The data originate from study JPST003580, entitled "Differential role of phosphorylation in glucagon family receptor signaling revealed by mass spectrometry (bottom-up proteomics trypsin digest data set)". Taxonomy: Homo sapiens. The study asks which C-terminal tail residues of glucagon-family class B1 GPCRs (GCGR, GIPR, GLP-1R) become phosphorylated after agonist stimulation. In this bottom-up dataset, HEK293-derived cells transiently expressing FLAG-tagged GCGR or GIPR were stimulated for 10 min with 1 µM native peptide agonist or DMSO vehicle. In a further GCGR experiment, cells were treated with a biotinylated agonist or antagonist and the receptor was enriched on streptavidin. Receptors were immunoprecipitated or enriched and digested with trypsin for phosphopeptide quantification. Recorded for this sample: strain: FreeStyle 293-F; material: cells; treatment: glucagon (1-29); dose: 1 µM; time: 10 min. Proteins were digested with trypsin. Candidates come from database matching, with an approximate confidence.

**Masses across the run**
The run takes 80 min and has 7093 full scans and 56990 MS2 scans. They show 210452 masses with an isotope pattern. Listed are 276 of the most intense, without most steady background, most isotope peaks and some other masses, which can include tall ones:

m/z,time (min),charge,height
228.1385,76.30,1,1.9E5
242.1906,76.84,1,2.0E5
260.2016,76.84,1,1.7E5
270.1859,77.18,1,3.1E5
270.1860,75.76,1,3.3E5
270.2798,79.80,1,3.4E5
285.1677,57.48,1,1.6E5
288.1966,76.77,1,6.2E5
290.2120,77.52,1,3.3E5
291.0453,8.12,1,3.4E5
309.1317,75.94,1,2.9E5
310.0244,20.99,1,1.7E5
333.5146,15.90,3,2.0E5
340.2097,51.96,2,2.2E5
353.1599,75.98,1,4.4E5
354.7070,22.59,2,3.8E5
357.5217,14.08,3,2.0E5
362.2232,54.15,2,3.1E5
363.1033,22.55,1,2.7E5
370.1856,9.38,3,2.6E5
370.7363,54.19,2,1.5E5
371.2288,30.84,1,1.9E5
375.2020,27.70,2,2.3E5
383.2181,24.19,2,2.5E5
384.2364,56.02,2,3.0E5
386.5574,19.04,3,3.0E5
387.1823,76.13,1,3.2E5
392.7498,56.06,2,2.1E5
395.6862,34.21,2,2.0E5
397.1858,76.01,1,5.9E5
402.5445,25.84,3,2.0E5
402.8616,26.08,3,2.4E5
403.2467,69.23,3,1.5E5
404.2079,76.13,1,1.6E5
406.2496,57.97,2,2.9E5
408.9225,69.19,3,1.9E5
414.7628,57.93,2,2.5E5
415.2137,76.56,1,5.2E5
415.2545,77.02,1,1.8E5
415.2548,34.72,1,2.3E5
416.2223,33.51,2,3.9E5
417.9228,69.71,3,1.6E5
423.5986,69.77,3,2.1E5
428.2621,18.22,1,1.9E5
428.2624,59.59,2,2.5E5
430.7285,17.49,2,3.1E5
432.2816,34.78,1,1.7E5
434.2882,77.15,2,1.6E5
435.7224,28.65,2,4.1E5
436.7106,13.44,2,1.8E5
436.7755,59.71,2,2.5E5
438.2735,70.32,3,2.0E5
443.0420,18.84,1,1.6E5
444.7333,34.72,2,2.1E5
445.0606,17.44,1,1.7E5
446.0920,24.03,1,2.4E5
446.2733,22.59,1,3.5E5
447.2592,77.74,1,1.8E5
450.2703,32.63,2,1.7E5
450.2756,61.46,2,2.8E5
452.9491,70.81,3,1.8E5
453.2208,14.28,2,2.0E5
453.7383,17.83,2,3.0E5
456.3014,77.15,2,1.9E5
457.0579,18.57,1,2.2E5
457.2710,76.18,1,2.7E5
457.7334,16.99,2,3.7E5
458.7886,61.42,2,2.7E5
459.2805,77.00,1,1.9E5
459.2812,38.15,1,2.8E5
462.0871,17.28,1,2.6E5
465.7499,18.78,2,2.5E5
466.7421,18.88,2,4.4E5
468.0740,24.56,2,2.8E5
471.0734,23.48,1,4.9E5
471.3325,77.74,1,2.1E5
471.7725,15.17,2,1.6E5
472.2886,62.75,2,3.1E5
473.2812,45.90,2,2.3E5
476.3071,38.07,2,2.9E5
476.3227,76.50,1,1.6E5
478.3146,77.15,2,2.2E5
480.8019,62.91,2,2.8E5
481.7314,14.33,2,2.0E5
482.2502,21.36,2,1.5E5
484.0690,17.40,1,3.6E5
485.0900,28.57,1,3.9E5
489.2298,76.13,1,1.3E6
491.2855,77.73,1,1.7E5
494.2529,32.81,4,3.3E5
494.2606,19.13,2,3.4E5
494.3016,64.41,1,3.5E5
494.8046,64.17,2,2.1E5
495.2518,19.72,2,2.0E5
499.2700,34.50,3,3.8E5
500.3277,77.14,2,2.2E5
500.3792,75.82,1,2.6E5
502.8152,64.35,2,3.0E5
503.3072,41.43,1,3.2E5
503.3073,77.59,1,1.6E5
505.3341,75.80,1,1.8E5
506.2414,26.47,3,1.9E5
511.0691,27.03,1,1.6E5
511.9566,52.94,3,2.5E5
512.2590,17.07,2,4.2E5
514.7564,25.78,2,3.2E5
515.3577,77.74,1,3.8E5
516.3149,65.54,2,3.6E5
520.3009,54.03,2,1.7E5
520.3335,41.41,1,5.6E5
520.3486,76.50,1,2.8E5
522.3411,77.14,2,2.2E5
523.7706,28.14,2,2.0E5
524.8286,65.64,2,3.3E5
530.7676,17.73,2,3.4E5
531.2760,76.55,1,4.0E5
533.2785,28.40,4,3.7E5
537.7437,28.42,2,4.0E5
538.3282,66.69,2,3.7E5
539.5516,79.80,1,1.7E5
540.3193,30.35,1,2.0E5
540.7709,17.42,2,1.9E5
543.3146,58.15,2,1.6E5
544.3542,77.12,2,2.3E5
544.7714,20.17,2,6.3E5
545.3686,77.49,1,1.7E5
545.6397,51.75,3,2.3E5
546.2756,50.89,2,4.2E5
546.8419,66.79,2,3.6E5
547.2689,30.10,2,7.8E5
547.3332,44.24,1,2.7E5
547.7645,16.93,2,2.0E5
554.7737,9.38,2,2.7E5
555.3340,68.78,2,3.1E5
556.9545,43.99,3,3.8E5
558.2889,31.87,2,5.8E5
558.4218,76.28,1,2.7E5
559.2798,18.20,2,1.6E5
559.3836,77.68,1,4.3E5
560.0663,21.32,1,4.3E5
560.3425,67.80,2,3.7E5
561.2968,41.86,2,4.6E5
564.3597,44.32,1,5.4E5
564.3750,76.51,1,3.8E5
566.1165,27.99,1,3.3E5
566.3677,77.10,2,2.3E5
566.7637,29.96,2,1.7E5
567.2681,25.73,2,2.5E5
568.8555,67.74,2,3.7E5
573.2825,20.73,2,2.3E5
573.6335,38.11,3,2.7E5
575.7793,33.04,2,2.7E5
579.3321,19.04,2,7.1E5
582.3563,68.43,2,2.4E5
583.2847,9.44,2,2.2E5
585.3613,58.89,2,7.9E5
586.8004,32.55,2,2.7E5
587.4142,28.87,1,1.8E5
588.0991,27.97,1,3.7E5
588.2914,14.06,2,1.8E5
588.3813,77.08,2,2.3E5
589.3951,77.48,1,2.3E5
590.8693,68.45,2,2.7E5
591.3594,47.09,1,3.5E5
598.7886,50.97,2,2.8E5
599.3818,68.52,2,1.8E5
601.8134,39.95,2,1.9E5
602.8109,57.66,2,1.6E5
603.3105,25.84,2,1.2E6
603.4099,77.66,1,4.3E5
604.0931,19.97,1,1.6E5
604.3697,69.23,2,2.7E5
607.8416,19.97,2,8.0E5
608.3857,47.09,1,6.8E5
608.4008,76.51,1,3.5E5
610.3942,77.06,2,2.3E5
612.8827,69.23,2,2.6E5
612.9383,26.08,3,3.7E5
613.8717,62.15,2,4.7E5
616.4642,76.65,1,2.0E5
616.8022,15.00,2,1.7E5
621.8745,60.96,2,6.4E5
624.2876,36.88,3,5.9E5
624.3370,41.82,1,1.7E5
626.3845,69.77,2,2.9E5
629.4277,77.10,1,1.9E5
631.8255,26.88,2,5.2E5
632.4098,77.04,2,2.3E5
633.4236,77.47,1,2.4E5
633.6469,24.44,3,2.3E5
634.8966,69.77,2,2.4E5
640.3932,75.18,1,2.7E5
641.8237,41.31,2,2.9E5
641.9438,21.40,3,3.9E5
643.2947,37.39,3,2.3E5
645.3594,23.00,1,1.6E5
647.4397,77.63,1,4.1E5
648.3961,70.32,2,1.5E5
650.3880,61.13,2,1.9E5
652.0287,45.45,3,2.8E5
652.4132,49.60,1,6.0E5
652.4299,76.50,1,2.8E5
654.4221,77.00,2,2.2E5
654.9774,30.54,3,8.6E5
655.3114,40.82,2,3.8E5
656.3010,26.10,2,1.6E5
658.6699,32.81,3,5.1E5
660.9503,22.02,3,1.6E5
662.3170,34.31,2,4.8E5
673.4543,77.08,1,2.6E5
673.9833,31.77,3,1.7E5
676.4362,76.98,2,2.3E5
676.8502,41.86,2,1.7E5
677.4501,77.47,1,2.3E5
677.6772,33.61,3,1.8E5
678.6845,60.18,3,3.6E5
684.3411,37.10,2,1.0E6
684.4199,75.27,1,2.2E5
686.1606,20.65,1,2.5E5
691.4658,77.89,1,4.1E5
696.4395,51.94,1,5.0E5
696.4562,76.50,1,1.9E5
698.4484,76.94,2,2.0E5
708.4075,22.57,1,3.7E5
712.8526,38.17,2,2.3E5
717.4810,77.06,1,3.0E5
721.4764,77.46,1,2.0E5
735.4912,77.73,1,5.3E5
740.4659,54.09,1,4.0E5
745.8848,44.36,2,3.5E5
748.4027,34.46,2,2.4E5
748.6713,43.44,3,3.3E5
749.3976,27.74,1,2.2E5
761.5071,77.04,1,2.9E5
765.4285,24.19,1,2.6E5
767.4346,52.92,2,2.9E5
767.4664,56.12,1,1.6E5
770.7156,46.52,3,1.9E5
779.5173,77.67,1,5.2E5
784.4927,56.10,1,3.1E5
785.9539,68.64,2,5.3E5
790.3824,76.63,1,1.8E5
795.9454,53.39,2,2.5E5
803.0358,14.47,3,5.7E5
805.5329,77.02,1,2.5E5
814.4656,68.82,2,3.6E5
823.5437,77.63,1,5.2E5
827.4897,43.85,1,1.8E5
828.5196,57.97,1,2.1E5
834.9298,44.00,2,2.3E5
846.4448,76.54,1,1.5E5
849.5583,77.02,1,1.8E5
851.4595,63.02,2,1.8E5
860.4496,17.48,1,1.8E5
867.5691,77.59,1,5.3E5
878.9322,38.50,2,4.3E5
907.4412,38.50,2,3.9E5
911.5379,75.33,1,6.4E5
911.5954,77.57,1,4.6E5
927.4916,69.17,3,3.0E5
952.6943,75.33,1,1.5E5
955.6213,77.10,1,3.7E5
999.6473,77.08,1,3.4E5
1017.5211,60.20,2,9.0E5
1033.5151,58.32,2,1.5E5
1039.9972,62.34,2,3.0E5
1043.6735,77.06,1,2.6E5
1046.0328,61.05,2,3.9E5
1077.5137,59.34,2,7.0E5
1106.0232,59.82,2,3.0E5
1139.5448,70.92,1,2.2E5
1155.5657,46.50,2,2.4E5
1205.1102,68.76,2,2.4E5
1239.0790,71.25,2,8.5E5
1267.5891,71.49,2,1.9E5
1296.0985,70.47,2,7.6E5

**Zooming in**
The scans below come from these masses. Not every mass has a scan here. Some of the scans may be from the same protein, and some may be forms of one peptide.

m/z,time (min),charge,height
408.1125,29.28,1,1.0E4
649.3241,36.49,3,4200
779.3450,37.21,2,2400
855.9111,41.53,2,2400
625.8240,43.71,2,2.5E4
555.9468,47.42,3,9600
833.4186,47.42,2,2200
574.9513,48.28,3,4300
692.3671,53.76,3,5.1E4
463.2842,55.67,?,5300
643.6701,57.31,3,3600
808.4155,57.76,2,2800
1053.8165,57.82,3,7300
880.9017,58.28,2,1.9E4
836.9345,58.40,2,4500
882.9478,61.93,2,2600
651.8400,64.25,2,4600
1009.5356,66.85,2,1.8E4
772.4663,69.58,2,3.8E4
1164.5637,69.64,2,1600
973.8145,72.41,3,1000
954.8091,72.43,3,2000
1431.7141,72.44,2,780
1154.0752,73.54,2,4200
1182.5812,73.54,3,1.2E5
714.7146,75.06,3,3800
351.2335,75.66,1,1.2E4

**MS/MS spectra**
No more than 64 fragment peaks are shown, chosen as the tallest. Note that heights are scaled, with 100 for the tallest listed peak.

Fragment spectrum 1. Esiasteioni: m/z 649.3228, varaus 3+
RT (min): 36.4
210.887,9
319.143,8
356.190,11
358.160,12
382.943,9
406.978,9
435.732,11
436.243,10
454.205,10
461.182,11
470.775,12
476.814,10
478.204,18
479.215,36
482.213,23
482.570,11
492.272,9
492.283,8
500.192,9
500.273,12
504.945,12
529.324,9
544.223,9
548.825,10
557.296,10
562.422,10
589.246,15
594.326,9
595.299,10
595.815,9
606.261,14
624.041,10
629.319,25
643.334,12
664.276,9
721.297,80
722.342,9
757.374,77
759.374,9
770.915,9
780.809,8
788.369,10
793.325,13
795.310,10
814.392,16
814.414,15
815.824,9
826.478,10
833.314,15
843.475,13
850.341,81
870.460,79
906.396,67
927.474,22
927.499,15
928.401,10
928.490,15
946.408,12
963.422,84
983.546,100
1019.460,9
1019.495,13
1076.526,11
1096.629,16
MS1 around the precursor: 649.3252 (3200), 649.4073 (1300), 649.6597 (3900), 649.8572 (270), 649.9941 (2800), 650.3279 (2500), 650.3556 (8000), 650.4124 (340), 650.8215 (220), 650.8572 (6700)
Interpreted peaks: -
Ranked matches: no reliable match

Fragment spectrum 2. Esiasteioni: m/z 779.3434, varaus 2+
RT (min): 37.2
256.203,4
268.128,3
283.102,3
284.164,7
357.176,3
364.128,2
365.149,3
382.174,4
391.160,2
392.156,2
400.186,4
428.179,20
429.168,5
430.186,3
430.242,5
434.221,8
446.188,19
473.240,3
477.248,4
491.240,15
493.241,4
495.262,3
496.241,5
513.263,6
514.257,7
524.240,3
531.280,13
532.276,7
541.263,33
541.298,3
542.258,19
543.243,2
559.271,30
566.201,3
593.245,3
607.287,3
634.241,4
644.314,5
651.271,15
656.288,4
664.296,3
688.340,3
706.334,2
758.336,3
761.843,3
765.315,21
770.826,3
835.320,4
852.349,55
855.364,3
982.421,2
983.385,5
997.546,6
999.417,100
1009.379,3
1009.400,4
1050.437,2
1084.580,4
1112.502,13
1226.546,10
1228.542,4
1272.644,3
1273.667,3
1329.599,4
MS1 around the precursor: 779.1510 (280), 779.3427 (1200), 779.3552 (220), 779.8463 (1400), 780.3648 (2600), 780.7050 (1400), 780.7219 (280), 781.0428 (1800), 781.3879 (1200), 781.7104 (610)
Interpreted peaks: 434.22 y3 +C[Carbamidomethyl]VR; 491.24 y4 +G; 651.27 y5 +C[Carbamidomethyl]; 765.32 y6 +N; 852.35 y7 +S; 999.42 y8 +F; 1112.50 y9 +I; 1226.55 y10 +N; 664.30 y11++ +T; 446.19 b4; 559.27 b5 +I; 706.33 b6 +F; 634.24 y5-NH3; 835.32 y7-NH3; 428.18 b4-H2O; 429.17 b4-NH3; 541.26 b5-H2O; 688.34 b6-H2O; 531.28 a5; 770.83 parent-NH3++
Ranked matches:
- ETTNIFSNC[Carbamidomethyl]GC[Carbamidomethyl]VR, 99%
Protein: Ataxin-10 (ATXN10, Q9UBB4)

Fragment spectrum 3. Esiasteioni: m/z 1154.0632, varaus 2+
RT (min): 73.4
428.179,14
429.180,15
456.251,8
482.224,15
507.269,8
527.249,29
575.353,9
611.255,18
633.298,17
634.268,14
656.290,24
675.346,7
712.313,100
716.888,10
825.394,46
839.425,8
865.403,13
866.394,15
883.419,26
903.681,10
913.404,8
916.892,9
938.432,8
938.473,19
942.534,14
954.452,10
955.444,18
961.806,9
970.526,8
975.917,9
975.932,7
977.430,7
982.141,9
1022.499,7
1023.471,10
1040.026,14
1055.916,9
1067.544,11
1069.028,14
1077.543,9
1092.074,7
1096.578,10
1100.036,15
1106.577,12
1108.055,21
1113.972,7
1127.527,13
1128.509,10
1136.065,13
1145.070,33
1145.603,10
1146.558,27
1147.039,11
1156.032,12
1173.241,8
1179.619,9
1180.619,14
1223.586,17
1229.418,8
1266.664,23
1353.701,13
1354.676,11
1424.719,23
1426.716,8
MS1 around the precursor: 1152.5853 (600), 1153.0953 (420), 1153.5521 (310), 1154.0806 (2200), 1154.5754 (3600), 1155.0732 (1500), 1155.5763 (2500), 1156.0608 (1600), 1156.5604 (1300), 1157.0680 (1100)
Interpreted peaks: 482.22 y3 +C[Carbamidomethyl]FR; 611.26 y4 +E; 712.31 y5 +T; 825.39 y6 +I; 938.47 y7 +L; 1179.62 y9 +LQ; 1266.66 y10 +S; 1353.70 y11 +S; 1424.72 y12 +A; 428.18 b4; 527.25 b5 +V; 656.29 b6 +E; 883.42 b8 +NL; 954.45 b9 +A; 1128.51 b11 +SS; 865.40 b8-H2O; 866.39 b8-NH3; 1023.47 b10-H2O; 1223.59 b12-H2O; 1145.07 parent-H2O++
Ranked matches:
- DPSQVENLASSLQLITEC[Carbamidomethyl]FR, 99%
Protein: Ataxin-10 (ATXN10, Q9UBB4)

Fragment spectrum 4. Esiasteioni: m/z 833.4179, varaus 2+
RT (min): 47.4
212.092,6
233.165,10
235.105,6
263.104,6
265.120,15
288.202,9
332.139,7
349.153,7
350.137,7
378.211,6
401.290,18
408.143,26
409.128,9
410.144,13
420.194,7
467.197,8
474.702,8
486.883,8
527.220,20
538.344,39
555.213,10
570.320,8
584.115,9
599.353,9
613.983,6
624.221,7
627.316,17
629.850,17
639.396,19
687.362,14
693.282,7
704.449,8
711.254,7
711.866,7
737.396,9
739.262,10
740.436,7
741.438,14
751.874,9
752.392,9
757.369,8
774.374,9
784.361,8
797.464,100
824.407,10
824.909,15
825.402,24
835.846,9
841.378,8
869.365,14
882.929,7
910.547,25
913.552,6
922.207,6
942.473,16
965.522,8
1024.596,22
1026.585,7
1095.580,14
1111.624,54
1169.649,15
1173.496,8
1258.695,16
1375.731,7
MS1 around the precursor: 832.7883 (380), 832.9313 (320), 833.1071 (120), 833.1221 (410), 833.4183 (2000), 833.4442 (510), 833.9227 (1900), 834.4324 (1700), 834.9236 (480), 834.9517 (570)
Interpreted peaks: 288.20 y2 +LR; 401.29 y3 +L; 538.34 y4 +H; 639.40 y5 +T; 740.44 y6 +T; 797.46 y7 +G; 910.55 y8 +L; 1024.60 y9 +N; 1111.62 y10 +S; 1258.70 y11 +F; 629.85 y11++; 687.36 y12++ +D; 751.87 y13++ +E; 408.14 b3 +YED; 555.21 b4 +F; 869.37 b7 +SNL; 624.22 b5-H2O; 739.26 b6-NH3; 265.12 a2; 841.38 a7; 824.41 parent-H2O++; 824.91 parent-NH3++; 263.10 int DF; 349.15 int FSN; 350.14 int DFS
Ranked matches:
- YEDFSNLGTTHLLR, 99%
Protein: Cytochrome b-c1 complex subunit 2, mitochondrial (UQCRC2, P22695)

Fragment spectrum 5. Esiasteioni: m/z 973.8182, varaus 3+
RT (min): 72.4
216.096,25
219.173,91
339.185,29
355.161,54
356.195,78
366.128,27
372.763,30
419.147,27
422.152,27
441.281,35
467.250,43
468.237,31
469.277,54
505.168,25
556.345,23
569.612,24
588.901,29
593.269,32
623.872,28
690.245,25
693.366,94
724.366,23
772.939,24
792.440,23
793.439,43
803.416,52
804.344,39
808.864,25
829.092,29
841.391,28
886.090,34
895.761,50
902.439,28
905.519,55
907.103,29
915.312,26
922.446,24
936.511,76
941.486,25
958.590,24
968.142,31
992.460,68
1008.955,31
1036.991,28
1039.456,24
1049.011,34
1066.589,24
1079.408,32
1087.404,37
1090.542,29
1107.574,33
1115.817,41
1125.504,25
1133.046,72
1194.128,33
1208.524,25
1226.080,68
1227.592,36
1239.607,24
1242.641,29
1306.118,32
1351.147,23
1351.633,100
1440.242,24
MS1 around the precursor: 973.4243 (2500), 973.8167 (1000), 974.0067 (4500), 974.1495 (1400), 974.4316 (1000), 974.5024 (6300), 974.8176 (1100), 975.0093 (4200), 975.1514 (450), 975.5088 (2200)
Interpreted peaks: 693.37 y5; 792.44 y6 +V; 905.52 y7 +L; 992.46 y15++; 1049.01 y16++ +L; 1226.08 y19++ +PEQ; 356.20 b3 +[Carbamidomethyl]-ALN; 469.28 b4 +I; 936.51 b8; 441.28 a4; 968.14 parent-NH3+++; 355.16 int PEQ
Ranked matches:
- [Carbamidomethyl]-ALNIPEQLPQWDMC[Carbamidomethyl]NFLVNLQYR, 40%
Protein: Lysosomal protective protein (CTSA, P10619), if the peptide is right

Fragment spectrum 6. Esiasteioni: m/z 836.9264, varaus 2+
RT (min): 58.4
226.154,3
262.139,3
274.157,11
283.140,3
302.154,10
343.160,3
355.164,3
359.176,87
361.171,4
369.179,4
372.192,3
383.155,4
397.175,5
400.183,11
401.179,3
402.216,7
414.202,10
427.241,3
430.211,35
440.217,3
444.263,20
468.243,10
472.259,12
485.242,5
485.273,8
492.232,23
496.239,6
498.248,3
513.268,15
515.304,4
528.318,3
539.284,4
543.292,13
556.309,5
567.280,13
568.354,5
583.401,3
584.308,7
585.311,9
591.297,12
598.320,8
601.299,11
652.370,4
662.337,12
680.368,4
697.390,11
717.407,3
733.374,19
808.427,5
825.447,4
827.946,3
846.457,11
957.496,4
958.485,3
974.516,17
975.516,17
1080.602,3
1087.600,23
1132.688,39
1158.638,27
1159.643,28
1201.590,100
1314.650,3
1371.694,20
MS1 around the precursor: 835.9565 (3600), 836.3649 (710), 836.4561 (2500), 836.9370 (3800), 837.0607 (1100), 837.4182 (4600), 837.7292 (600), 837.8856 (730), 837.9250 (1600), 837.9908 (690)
Interpreted peaks: 717.41 y6; 846.46 y7 +E; 1201.59 y10 +PEE; 601.30 y10++; 1371.69 y12 +GI; 302.15 b2 +[Carbamidomethyl]-IM; 359.18 b3 +G; 472.26 b4 +I; 274.16 a2; 444.26 a4; 430.21 int QMGL
Ranked matches:
- [Carbamidomethyl]-IMGIPEEEQMGLLR, 40%
Protein: Myosin-9 (MYH9, P35579), if the peptide is right

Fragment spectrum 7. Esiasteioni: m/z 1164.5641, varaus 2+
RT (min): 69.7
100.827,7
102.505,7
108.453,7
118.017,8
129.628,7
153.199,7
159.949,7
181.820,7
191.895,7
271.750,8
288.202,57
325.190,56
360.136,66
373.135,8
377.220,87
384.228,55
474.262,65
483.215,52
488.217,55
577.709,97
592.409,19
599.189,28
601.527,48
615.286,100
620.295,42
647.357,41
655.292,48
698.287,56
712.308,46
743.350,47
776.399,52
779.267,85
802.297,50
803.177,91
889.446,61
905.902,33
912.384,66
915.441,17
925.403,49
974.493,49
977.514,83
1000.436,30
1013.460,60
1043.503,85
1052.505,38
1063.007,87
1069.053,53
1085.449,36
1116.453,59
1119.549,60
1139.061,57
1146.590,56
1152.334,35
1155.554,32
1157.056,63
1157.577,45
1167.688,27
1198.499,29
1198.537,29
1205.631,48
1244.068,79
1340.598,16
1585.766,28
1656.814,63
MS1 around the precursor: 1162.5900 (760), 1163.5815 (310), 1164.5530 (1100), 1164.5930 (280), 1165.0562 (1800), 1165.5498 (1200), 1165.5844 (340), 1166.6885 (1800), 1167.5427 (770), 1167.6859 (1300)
Interpreted peaks: 288.20 y2 +IR; 647.36 y5 +PFD; 776.40 y6 +E; 1052.51 y8 +FE; 1585.77 y13; 1656.81 y14 +A; 360.14 b4; 615.29 b7 +LAA; 743.35 b9 +GA; 1000.44 b12 +DAA; 655.29 b8-NH3; 912.38 b11-NH3; 1155.55 parent-H2O++
Ranked matches:
- NMGGLAAGADAAYIFEEPFDIR, 75%
Protein: ATP-dependent 6-phosphofructokinase, platelet type (PFKP, Q01813), if the peptide is right

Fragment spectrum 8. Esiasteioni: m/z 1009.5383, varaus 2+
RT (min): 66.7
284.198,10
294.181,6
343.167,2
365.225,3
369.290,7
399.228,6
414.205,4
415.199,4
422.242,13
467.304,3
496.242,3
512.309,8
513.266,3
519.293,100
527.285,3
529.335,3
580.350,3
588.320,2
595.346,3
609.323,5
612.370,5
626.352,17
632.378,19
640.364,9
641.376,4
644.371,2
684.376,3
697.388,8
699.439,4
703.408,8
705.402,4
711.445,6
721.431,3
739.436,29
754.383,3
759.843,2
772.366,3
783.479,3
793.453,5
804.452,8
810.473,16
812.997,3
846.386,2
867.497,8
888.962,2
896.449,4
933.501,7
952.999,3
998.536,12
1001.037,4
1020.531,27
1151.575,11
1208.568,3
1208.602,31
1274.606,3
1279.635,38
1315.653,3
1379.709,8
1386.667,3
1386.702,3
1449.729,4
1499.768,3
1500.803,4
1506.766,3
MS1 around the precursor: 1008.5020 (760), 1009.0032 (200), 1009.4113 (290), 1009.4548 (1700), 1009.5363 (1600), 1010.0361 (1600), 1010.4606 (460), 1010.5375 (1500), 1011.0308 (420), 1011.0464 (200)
Interpreted peaks: 294.18 y2 +FK; 365.23 y3 +A; 422.24 y4 +G; 519.29 y5 +P; 632.38 y6 +L; 703.41 y7 +A; 804.45 y8 +T; 933.50 y9 +E; 1020.53 y10 +S; 1151.58 y11 +M; 1208.60 y12 +G; 1279.64 y13 +A; 1506.77 y15 +QV; 896.45 y18++ +GLD; 953.00 y19++ +I; 284.20 b3 +IIG; 512.31 b5 +LD; 640.36 b6 +Q; 739.44 b7 +V; 810.47 b8 +A; 867.50 b9 +G; 998.54 b10 +M; 1315.65 b13 +SET; 1386.70 b14 +A; 1499.77 b15 +L; 721.43 b7-H2O; 793.45 b8-NH3; 612.37 a6; 711.45 a7; 1001.04 parent-NH3++
Ranked matches:
- IIGLDQVAGMSETALPGAFK, 99%
Protein: Myosin-9 (MYH9, P35579)

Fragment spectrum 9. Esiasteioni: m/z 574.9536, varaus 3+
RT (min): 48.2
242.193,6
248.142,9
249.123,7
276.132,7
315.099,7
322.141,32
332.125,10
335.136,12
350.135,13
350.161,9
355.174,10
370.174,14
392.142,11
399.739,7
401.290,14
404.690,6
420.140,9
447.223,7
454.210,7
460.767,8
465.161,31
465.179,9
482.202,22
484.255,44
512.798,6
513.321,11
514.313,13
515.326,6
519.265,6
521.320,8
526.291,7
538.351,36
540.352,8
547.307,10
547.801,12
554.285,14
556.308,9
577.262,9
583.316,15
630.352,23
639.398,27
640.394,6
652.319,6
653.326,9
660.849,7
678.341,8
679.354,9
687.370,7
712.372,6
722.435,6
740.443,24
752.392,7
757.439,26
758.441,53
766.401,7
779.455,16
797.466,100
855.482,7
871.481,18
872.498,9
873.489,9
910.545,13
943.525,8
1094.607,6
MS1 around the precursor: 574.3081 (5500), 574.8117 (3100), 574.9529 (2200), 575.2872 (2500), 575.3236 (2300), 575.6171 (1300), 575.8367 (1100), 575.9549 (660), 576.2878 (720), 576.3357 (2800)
Against scan 4, this peptide measures about 57.02 Da heavier. Recurring here: scan 4's y3, y4, y5, y6, y7, y8 and y12++. Shifted by that mass: that scan's b3 to 465.16.
Interpreted peaks: 401.29 y3 +LLR; 538.35 y4 +H; 639.40 y5 +T; 740.44 y6 +T; 797.47 y7 +G; 910.55 y8 +L; 512.80 y9++ +N; 556.31 y10++ +S; 687.37 y12++ +DF; 350.14 b2 +[Carbamidomethyl]-YE; 465.16 b3 +D; 521.32 y4-NH3; 722.44 y6-H2O; 779.46 y7-H2O; 1094.61 y10-NH3; 547.31 y10-H2O++; 547.80 y10-NH3++; 332.13 b2-H2O; 322.14 a2
Ranked matches:
- [Carbamidomethyl]-YEDFSNLGTTHLLR, 70%
Protein: Cytochrome b-c1 complex subunit 2, mitochondrial (UQCRC2, P22695), if the peptide is right

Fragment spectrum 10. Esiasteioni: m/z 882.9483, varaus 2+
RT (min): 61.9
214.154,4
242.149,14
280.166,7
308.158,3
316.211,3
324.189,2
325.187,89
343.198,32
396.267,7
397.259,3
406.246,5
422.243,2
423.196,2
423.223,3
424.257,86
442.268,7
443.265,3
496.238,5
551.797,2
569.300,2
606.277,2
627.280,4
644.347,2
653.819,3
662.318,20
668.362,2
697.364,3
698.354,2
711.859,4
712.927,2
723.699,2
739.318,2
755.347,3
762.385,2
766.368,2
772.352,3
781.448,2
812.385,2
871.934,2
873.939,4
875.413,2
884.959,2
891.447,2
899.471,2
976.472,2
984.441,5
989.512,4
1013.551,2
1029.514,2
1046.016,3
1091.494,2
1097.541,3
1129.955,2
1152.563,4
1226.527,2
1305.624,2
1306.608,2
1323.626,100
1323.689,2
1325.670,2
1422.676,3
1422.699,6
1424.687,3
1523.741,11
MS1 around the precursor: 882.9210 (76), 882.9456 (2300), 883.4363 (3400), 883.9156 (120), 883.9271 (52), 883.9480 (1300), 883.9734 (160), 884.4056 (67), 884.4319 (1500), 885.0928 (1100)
Interpreted peaks: 496.24 y4; 627.28 y5 +M; 755.35 y6 +Q; 984.44 y8 +TQ; 1097.54 y9 +L; 1323.63 y11 +PE; 662.32 y11++; 1422.70 y12 +V; 711.86 y12++; 1523.74 y13 +T; 762.39 y13++; 242.15 b2 +[Carbamidomethyl]-AL; 343.20 b3 +T; 442.27 b4 +V; 668.36 b6 +PE; 781.45 b7 +L; 1305.62 y11-H2O; 1306.61 y11-NH3; 325.19 b3-H2O; 424.26 b4-H2O; 214.15 a2; 873.94 parent-H2O++
Ranked matches:
- [Carbamidomethyl]-ALTVPELTQQMFDSK, 70%
Protein: Tubulin beta-2B chain (TUBB2B, Q9BVA1) (or a close relative), if the peptide is right

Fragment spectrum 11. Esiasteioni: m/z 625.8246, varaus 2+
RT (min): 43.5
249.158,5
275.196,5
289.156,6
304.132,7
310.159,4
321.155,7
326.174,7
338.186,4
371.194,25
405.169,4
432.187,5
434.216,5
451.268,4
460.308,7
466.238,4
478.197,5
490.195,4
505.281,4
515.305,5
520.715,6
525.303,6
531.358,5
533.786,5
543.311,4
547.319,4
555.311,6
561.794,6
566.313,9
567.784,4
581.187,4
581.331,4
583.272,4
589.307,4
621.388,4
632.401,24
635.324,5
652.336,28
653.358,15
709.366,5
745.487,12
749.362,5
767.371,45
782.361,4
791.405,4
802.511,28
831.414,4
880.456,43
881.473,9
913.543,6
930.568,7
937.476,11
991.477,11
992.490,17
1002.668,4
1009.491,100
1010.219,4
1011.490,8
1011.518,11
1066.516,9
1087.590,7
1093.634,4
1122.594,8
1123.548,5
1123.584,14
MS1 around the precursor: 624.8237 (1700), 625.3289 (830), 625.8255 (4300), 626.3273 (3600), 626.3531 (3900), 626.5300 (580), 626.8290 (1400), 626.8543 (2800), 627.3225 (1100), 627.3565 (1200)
Interpreted peaks: -
Ranked matches: no peptide assigned

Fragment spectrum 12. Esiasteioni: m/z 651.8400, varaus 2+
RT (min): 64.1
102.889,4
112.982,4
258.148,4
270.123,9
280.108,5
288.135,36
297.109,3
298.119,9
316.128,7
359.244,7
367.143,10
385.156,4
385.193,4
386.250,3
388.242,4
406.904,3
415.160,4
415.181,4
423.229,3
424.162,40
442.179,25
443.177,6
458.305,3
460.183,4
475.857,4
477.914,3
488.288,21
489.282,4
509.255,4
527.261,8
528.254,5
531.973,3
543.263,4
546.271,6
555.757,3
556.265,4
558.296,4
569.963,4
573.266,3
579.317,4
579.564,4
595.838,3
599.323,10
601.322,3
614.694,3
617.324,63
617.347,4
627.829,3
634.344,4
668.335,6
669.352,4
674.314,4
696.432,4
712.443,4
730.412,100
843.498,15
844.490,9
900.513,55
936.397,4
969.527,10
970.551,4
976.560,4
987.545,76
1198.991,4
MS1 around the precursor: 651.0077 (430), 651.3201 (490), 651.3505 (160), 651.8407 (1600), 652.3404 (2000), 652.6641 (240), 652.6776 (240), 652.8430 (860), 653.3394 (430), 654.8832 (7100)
Interpreted peaks: 359.24 y3 +LAR; 488.29 y4 +E; 617.32 y5 +E; 730.41 y6 +L; 843.50 y7 +L; 900.51 y8 +G; 987.55 y9 +S; 316.13 b2 +EW; 460.18 b4 +SG; 573.27 b5 +L; 599.32 y5-H2O; 969.53 y9-H2O; 298.12 b2-H2O; 385.16 b3-H2O; 442.18 b4-H2O; 668.34 b6-H2O; 288.14 a2
Ranked matches:
- EWSGLLEELAR, 99%
Protein: ATP-dependent 6-phosphofructokinase, platelet type (PFKP, Q01813)

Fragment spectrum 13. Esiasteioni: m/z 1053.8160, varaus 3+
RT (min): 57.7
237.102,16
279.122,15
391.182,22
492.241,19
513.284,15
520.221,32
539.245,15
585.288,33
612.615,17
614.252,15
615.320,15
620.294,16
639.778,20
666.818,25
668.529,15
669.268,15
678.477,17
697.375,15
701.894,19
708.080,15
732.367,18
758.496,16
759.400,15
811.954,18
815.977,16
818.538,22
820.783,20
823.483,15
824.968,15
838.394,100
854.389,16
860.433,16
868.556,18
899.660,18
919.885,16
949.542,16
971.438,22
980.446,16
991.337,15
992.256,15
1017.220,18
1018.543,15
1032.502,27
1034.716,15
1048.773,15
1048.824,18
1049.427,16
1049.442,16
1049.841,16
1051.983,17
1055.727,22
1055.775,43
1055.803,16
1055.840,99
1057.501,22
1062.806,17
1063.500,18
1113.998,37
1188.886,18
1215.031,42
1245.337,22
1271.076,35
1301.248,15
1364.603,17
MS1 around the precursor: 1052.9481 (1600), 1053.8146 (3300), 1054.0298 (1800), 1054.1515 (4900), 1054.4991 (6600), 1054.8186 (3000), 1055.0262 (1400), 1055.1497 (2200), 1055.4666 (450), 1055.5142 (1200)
Interpreted peaks: 860.43 y7; 1032.50 y9 +GD; 585.29 y10++ +H; 666.82 y11++ +Y; 980.45 y18++; 1271.08 y23++; 391.18 b2 +[Carbamidomethyl]-FW; 520.22 b3 +E; 732.37 b5 +VI; 971.44 y18-H2O++
Ranked matches:
- [Carbamidomethyl]-FWEVISDEHGIDPTGSYHGDSDLQLER, 40%
Protein: Tubulin beta-2B chain (TUBB2B, Q9BVA1) (or a close relative), if the peptide is right

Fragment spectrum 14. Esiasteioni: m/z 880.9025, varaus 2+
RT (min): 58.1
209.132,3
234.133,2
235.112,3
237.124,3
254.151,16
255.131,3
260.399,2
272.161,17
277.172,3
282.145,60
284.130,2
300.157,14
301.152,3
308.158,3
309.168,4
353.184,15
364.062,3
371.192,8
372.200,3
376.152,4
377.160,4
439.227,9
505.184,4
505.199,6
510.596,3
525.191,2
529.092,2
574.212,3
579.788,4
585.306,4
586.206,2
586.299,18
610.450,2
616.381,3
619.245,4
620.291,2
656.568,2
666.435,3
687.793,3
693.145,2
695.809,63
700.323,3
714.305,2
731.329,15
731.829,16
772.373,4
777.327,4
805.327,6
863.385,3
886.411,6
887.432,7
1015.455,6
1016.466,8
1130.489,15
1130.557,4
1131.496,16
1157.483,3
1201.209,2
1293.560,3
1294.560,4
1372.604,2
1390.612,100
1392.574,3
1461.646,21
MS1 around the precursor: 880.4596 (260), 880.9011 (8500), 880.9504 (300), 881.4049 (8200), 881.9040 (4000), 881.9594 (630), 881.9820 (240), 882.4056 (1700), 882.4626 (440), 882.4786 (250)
Interpreted peaks: 439.23 y3 +YTR; 586.30 y4 +F; 772.37 y5 +W; 886.41 y6 +N; 1015.46 y7 +E; 1130.49 y8 +D; 1293.56 y9 +Y; 1390.61 y10 +P; 695.81 y10++; 1461.65 y11 +A; 731.33 y11++; 300.16 b2 +[Carbamidomethyl]-EL; 371.19 b3 +A; 1372.60 y10-H2O; 282.15 b2-H2O; 353.18 b3-H2O; 1157.48 b9-H2O; 272.16 a2; 376.15 int PYD; 731.83 y11++ isotope; 1131.50 y8 isotope; 1294.56 y9 isotope
Ranked matches:
- [Carbamidomethyl]-ELAPYDENWFYTR, 30%
- E[Carbamidomethyl]LAPYDENWFYTR, 20%
Protein: Small ribosomal subunit protein eS19 (RPS19, P39019), if the peptide is right

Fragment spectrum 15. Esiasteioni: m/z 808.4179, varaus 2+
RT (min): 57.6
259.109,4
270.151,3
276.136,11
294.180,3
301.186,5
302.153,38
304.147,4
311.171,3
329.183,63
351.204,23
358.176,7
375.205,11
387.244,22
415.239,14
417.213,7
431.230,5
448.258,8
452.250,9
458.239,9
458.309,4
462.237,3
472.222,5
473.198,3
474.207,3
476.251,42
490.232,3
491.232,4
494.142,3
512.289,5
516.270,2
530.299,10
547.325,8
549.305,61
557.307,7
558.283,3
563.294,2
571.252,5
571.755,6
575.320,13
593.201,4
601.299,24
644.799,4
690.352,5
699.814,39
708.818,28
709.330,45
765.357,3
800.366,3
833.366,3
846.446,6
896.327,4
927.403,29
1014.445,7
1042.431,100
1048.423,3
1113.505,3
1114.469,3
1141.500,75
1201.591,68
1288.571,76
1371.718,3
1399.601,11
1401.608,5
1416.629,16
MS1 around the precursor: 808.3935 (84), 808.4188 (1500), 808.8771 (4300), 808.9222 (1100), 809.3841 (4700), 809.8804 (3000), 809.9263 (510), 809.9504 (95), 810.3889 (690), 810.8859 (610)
Interpreted peaks: 458.31 y4; 846.45 y7 +EQM; 1201.59 y10 +PEE; 601.30 y10++; 302.15 b3 +IMG; 415.24 b4 +I; 512.29 b5 +P; 1141.50 b10-NH3; 387.24 a4
Ranked matches:
- IMGIPEEEQMGLLR, 90%
Protein: Myosin-9 (MYH9, P35579)

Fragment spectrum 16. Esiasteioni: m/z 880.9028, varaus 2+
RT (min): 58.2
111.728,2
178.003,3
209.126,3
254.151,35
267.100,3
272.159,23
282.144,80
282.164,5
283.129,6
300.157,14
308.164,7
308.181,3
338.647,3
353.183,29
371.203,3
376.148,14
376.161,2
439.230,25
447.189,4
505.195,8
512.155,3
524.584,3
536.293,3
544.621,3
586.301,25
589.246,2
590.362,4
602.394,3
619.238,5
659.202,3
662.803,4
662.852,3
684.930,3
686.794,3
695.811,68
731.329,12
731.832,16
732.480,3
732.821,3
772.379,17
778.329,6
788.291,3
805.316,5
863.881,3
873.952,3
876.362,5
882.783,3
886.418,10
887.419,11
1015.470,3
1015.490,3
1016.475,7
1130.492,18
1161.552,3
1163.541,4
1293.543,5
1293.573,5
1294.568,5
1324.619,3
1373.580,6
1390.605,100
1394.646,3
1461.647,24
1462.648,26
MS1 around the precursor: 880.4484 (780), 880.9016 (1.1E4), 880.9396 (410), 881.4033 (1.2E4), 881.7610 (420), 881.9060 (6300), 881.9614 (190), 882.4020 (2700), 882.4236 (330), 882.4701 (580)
Interpreted peaks: 439.23 y3 +YTR; 586.30 y4 +F; 772.38 y5 +W; 886.42 y6 +N; 1015.47 y7 +E; 1130.49 y8 +D; 1293.54 y9 +Y; 1390.61 y10 +P; 695.81 y10++; 1461.65 y11 +A; 731.33 y11++; 300.16 b2 +[Carbamidomethyl]-EL; 1373.58 y10-NH3; 686.79 y10-H2O++; 282.14 b2-H2O; 353.18 b3-H2O; 272.16 a2; 447.19 int APYD; 505.20 int PYDE; 619.24 int PYDEN; 805.32 int PYDENW; 731.83 y11++ isotope; 887.42 y6 isotope; 1462.65 y11 isotope
Ranked matches:
- [Carbamidomethyl]-ELAPYDENWFYTR, 25%
- E[Carbamidomethyl]LAPYDENWFYTR, 20%
Protein: Small ribosomal subunit protein eS19 (RPS19, P39019), if the peptide is right

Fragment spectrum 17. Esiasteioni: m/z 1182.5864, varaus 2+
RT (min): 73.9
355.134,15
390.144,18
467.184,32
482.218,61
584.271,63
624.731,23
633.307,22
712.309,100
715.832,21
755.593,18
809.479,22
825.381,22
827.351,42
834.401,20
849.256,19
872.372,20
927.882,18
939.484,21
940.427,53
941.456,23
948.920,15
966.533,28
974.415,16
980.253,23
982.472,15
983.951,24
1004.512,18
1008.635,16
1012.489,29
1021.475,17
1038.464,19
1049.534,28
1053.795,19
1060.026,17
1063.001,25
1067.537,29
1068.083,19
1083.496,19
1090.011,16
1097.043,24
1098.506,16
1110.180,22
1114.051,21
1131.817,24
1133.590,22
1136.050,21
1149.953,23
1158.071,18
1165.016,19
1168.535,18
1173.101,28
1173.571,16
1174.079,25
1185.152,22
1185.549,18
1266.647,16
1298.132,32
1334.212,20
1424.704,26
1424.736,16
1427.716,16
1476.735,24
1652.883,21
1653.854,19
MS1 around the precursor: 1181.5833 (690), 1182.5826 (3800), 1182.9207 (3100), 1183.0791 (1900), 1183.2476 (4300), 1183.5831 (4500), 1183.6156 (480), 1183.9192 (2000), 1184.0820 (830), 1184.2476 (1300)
Interpreted peaks: 482.22 y3 +C[Carbamidomethyl]FR; 712.31 y5 +TE; 825.38 y6 +I; 1266.65 y10; 1424.74 y12 +AS; 1004.51 y17++; 584.27 b5; 827.35 b7 +EN; 940.43 b8 +L; 1098.51 b10 +AS; 1185.55 b11 +S; 467.18 b4-H2O; 1173.57 parent-H2O++; 1174.08 parent-NH3++
Ranked matches:
- [Carbamidomethyl]-DPSQVENLASSLQLITEC[Carbamidomethyl]FR, 40%
Protein: Ataxin-10 (ATXN10, Q9UBB4), if the peptide is right

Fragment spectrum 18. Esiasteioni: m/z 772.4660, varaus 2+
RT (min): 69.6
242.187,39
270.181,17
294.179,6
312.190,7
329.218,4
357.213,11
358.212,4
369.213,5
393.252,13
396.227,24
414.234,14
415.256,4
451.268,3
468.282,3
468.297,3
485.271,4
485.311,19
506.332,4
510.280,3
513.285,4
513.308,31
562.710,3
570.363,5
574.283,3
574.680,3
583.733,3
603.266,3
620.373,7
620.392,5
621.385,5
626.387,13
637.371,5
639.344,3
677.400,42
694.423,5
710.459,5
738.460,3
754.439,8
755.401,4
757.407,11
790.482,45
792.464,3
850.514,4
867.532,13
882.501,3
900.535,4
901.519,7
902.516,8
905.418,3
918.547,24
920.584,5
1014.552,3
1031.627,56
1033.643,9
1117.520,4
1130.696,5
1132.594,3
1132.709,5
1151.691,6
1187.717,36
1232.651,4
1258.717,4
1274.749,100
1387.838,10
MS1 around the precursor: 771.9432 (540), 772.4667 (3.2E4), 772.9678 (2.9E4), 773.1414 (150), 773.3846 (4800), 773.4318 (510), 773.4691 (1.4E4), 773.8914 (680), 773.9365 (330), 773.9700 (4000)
Interpreted peaks: 294.18 y2 +FK; 393.25 y3 +V; 506.33 y4 +I; 620.37 y5 +N; 677.40 y6 +G; 790.48 y7 +L; 918.55 y8 +Q; 1031.63 y9 +L; 1130.70 y10 +V; 1187.72 y11 +G; 1274.75 y12 +S; 1387.84 y13 +I; 694.42 y13++; 270.18 b2 +[Carbamidomethyl]-VI; 357.21 b3 +S; 414.23 b4 +G; 513.31 b5 +V; 626.39 b6 +L; 754.44 b7 +Q; 867.53 b8 +L; 1151.69 b11 +GNI; 901.52 y8-NH3; 451.27 y8-NH3++; 396.23 b4-H2O; 850.51 b8-NH3; 242.19 a2; 329.22 a3; 485.31 a5
Ranked matches:
- [Carbamidomethyl]-VISGVLQLGNIVFK, 85%
Protein: Myosin-9 (MYH9, P35579)

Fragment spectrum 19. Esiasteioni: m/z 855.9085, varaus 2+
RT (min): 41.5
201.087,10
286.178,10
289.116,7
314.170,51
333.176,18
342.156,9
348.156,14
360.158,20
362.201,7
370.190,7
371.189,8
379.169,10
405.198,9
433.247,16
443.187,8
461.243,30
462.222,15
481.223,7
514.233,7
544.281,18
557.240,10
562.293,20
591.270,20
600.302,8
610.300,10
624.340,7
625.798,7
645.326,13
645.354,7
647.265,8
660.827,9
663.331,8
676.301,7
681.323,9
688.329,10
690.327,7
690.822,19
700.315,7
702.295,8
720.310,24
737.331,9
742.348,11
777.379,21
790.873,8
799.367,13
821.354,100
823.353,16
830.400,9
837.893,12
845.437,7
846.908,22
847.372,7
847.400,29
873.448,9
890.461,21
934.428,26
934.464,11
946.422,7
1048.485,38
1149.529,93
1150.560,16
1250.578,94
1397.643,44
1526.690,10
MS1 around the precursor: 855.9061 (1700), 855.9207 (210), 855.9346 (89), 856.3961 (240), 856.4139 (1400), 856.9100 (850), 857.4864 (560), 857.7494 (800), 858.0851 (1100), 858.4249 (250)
Interpreted peaks: 333.18 y2 +E[Carbamidomethyl]K; 462.22 y3 +E; 591.27 y4 +E; 720.31 y5 +E; 821.35 y6 +T; 934.43 y7 +L; 1048.49 y8 +N; 1149.53 y9 +T; 1250.58 y10 +T; 625.80 y10++; 1397.64 y11 +F; 1526.69 y12 +E; 799.37 y13++ +A; 314.17 b3 +IAE; 461.24 b4 +F; 562.29 b5 +T; 663.33 b6 +T; 777.38 b7 +N; 890.46 b8 +L; 702.30 y5-H2O; 690.33 y11-H2O++; 690.82 y11-NH3++; 544.28 b5-H2O; 645.33 b6-H2O; 873.45 b8-NH3; 286.18 a3; 433.25 a4; 846.91 parent-H2O++; 847.40 parent-NH3++; 201.09 int AE; 348.16 int AEF
Ranked matches:
- IAEFTTNLTEEEE[Carbamidomethyl]K, 70%
Protein: Myosin-9 (MYH9, P35579), if the peptide is right

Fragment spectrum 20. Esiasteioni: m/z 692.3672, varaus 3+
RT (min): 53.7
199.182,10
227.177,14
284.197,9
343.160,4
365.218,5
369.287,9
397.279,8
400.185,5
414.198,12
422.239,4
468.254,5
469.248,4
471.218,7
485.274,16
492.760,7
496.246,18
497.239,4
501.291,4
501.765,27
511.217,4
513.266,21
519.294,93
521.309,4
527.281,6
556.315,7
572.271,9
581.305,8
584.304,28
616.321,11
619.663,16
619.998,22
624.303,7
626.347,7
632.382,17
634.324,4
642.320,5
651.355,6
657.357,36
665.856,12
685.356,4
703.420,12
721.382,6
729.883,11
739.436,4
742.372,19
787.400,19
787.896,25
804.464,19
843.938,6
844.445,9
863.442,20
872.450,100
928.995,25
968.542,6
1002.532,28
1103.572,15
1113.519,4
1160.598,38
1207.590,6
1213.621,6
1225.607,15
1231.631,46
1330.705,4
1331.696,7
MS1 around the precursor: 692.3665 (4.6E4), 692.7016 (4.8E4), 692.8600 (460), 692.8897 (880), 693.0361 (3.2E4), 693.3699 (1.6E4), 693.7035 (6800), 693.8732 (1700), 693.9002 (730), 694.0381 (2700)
Interpreted peaks: -
Ranked matches: no reliable match

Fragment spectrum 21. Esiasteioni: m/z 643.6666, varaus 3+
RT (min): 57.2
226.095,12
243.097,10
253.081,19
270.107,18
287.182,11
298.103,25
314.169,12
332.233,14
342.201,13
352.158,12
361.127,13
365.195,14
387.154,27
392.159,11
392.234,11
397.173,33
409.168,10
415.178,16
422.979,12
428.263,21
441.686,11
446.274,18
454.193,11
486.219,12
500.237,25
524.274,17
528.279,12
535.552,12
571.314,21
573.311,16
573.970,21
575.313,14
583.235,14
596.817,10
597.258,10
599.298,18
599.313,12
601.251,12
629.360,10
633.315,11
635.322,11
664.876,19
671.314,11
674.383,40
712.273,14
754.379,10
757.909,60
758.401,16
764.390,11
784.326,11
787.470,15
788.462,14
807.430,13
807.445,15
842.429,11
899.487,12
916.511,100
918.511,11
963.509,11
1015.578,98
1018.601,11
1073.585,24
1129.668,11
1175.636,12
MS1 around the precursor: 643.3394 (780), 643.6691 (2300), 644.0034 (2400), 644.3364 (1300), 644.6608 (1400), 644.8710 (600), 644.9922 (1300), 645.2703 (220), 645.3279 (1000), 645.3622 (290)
Interpreted peaks: 332.23 y3 +GKK; 446.27 y4 +N; 575.31 y5 +E; 674.38 y6 +V; 787.47 y7 +L; 916.51 y8 +E; 1015.58 y9 +V; 664.88 y12++ +EAI; 757.91 y14++ +GE; 807.45 y15++ +V; 415.18 b3 +[Carbamidomethyl]-EEV; 601.25 b5 +GE; 428.26 y4-H2O; 899.49 y8-NH3; 298.10 b2-H2O; 397.17 b3-H2O; 454.19 b4-H2O; 583.24 b5-H2O; 712.27 b6-H2O; 314.17 int EAI; 342.20 int IVE; 387.15 int GEEA
Ranked matches:
- [Carbamidomethyl]-EEVGEEAIVELVENGKK, 55%
- EE[Carbamidomethyl]VGEEAIVELVENGKK, 10%
- E[Carbamidomethyl]EVGEEAIVELVENGKK, 10%
Protein: Myosin-9 (MYH9, P35579), if the peptide is right

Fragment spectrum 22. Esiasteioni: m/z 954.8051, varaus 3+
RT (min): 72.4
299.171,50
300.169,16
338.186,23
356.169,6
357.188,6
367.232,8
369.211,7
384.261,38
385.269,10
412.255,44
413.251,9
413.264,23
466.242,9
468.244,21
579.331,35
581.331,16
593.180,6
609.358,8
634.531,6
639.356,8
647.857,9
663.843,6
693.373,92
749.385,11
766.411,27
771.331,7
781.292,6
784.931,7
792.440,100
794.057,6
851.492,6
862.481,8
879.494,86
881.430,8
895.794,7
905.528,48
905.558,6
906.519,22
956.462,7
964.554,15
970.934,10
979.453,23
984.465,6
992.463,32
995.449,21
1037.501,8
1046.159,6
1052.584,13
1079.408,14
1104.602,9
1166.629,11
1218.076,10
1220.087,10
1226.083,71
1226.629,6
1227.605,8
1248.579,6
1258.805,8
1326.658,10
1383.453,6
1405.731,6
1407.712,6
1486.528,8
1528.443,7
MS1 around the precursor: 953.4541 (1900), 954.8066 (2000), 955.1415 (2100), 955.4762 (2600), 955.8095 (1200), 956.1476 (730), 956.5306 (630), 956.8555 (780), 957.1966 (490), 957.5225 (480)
Interpreted peaks: 338.19 y2 +YR; 466.24 y3 +Q; 579.33 y4 +L; 693.37 y5 +N; 792.44 y6 +V; 905.53 y7 +L; 1052.58 y8 +F; 1166.63 y9 +N; 1326.66 y10 +C[Carbamidomethyl]; 663.84 y10++; 992.46 y15++; 1226.08 y19++; 299.17 b3 +ALN; 412.26 b4 +I; 766.41 b7 +PEQ; 879.49 b8 +L; 1104.60 b10 +PQ; 1405.73 b12 +WD; 749.39 b7-NH3; 862.48 b8-NH3; 384.26 a4; 468.24 int IPEQ
Ranked matches:
- ALNIPEQLPQWDMC[Carbamidomethyl]NFLVNLQYR, 99%
Protein: Lysosomal protective protein (CTSA, P10619)

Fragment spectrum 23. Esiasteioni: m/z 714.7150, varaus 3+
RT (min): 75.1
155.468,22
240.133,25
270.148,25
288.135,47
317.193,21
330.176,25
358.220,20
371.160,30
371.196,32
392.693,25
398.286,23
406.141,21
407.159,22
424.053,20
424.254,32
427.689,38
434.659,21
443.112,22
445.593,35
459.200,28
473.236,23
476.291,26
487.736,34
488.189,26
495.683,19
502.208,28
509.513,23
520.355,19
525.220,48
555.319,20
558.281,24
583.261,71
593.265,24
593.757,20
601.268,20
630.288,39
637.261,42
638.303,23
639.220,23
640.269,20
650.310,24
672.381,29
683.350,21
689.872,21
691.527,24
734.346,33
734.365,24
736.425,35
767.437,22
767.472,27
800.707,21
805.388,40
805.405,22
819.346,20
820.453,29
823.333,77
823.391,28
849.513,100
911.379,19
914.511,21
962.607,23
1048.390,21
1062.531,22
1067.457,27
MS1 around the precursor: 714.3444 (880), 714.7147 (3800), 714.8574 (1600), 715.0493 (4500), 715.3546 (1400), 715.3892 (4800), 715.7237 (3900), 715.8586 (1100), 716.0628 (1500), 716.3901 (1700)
Interpreted peaks: 520.36 y4; 736.43 y6 +TD; 849.51 y7 +I; 962.61 y8 +I; 637.26 b5; 823.33 b6 +W; 1067.46 b8 +PF; 525.22 b8-H2O++; 638.30 b10-H2O++
Ranked matches:
- [Carbamidomethyl]-HPESEWPFLIITDLFLK, 35%
Protein: Ataxin-10 (ATXN10, Q9UBB4), if the peptide is right

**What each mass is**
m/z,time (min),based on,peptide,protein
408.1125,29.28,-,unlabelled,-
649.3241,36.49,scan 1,unlabelled,-
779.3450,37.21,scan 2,ETTNIFSNC[Carbamidomethyl]GC[Carbamidomethyl]VR,ATXN10
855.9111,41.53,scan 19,IAEFTTNLTEEEE[Carbamidomethyl]K (uncertain),"MYH9, if the peptide is right"
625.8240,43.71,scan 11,unlabelled,-
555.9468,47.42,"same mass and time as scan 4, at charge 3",YEDFSNLGTTHLLR,UQCRC2
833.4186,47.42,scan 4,YEDFSNLGTTHLLR,UQCRC2
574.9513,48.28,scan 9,[Carbamidomethyl]-YEDFSNLGTTHLLR (uncertain),"UQCRC2, if the peptide is right"
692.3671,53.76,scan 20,unlabelled,-
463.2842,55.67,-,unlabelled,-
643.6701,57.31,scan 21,[Carbamidomethyl]-EEVGEEAIVELVENGKK (uncertain),"MYH9, if the peptide is right"
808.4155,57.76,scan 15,IMGIPEEEQMGLLR,MYH9
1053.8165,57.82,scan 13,[Carbamidomethyl]-FWEVISDEHGIDPTGSYHGDSDLQLER (only a guess),"TUBB2B (or a close relative), if the peptide is right"
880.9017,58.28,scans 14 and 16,[Carbamidomethyl]-ELAPYDENWFYTR (only a guess),"RPS19, if the peptide is right"
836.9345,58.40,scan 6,[Carbamidomethyl]-IMGIPEEEQMGLLR (only a guess),"MYH9, if the peptide is right"
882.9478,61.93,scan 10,[Carbamidomethyl]-ALTVPELTQQMFDSK (uncertain),"TUBB2B (or a close relative), if the peptide is right"
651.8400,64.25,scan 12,EWSGLLEELAR,PFKP
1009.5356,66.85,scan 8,IIGLDQVAGMSETALPGAFK,MYH9
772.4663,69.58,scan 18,[Carbamidomethyl]-VISGVLQLGNIVFK,MYH9
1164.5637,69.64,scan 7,NMGGLAAGADAAYIFEEPFDIR (uncertain),"PFKP, if the peptide is right"
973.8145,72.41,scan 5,[Carbamidomethyl]-ALNIPEQLPQWDMC[Carbamidomethyl]NFLVNLQYR (only a guess),"CTSA, if the peptide is right"
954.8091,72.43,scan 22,ALNIPEQLPQWDMC[Carbamidomethyl]NFLVNLQYR,CTSA
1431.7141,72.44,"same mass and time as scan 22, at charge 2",ALNIPEQLPQWDMC[Carbamidomethyl]NFLVNLQYR,CTSA
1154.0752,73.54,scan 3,DPSQVENLASSLQLITEC[Carbamidomethyl]FR,ATXN10
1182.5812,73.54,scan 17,[Carbamidomethyl]-DPSQVENLASSLQLITEC[Carbamidomethyl]FR (only a guess),"ATXN10, if the peptide is right"
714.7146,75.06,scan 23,[Carbamidomethyl]-HPESEWPFLIITDLFLK (only a guess),"ATXN10, if the peptide is right"
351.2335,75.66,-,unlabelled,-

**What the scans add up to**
- Scans 2 and 3: 2 peptides of Ataxin-10 (ATXN10, Q9UBB4). These scans cover residues 67-86 and 346-358 of its 475 residues. Scans 17 and 23 may belong here too.
- Scans 8, 15 and 18: 3 peptides of Myosin-9 (MYH9, P35579). These scans cover residues 328-355 and 618-637 of its 1960 residues. Scans 6, 19 and 21 may belong here too.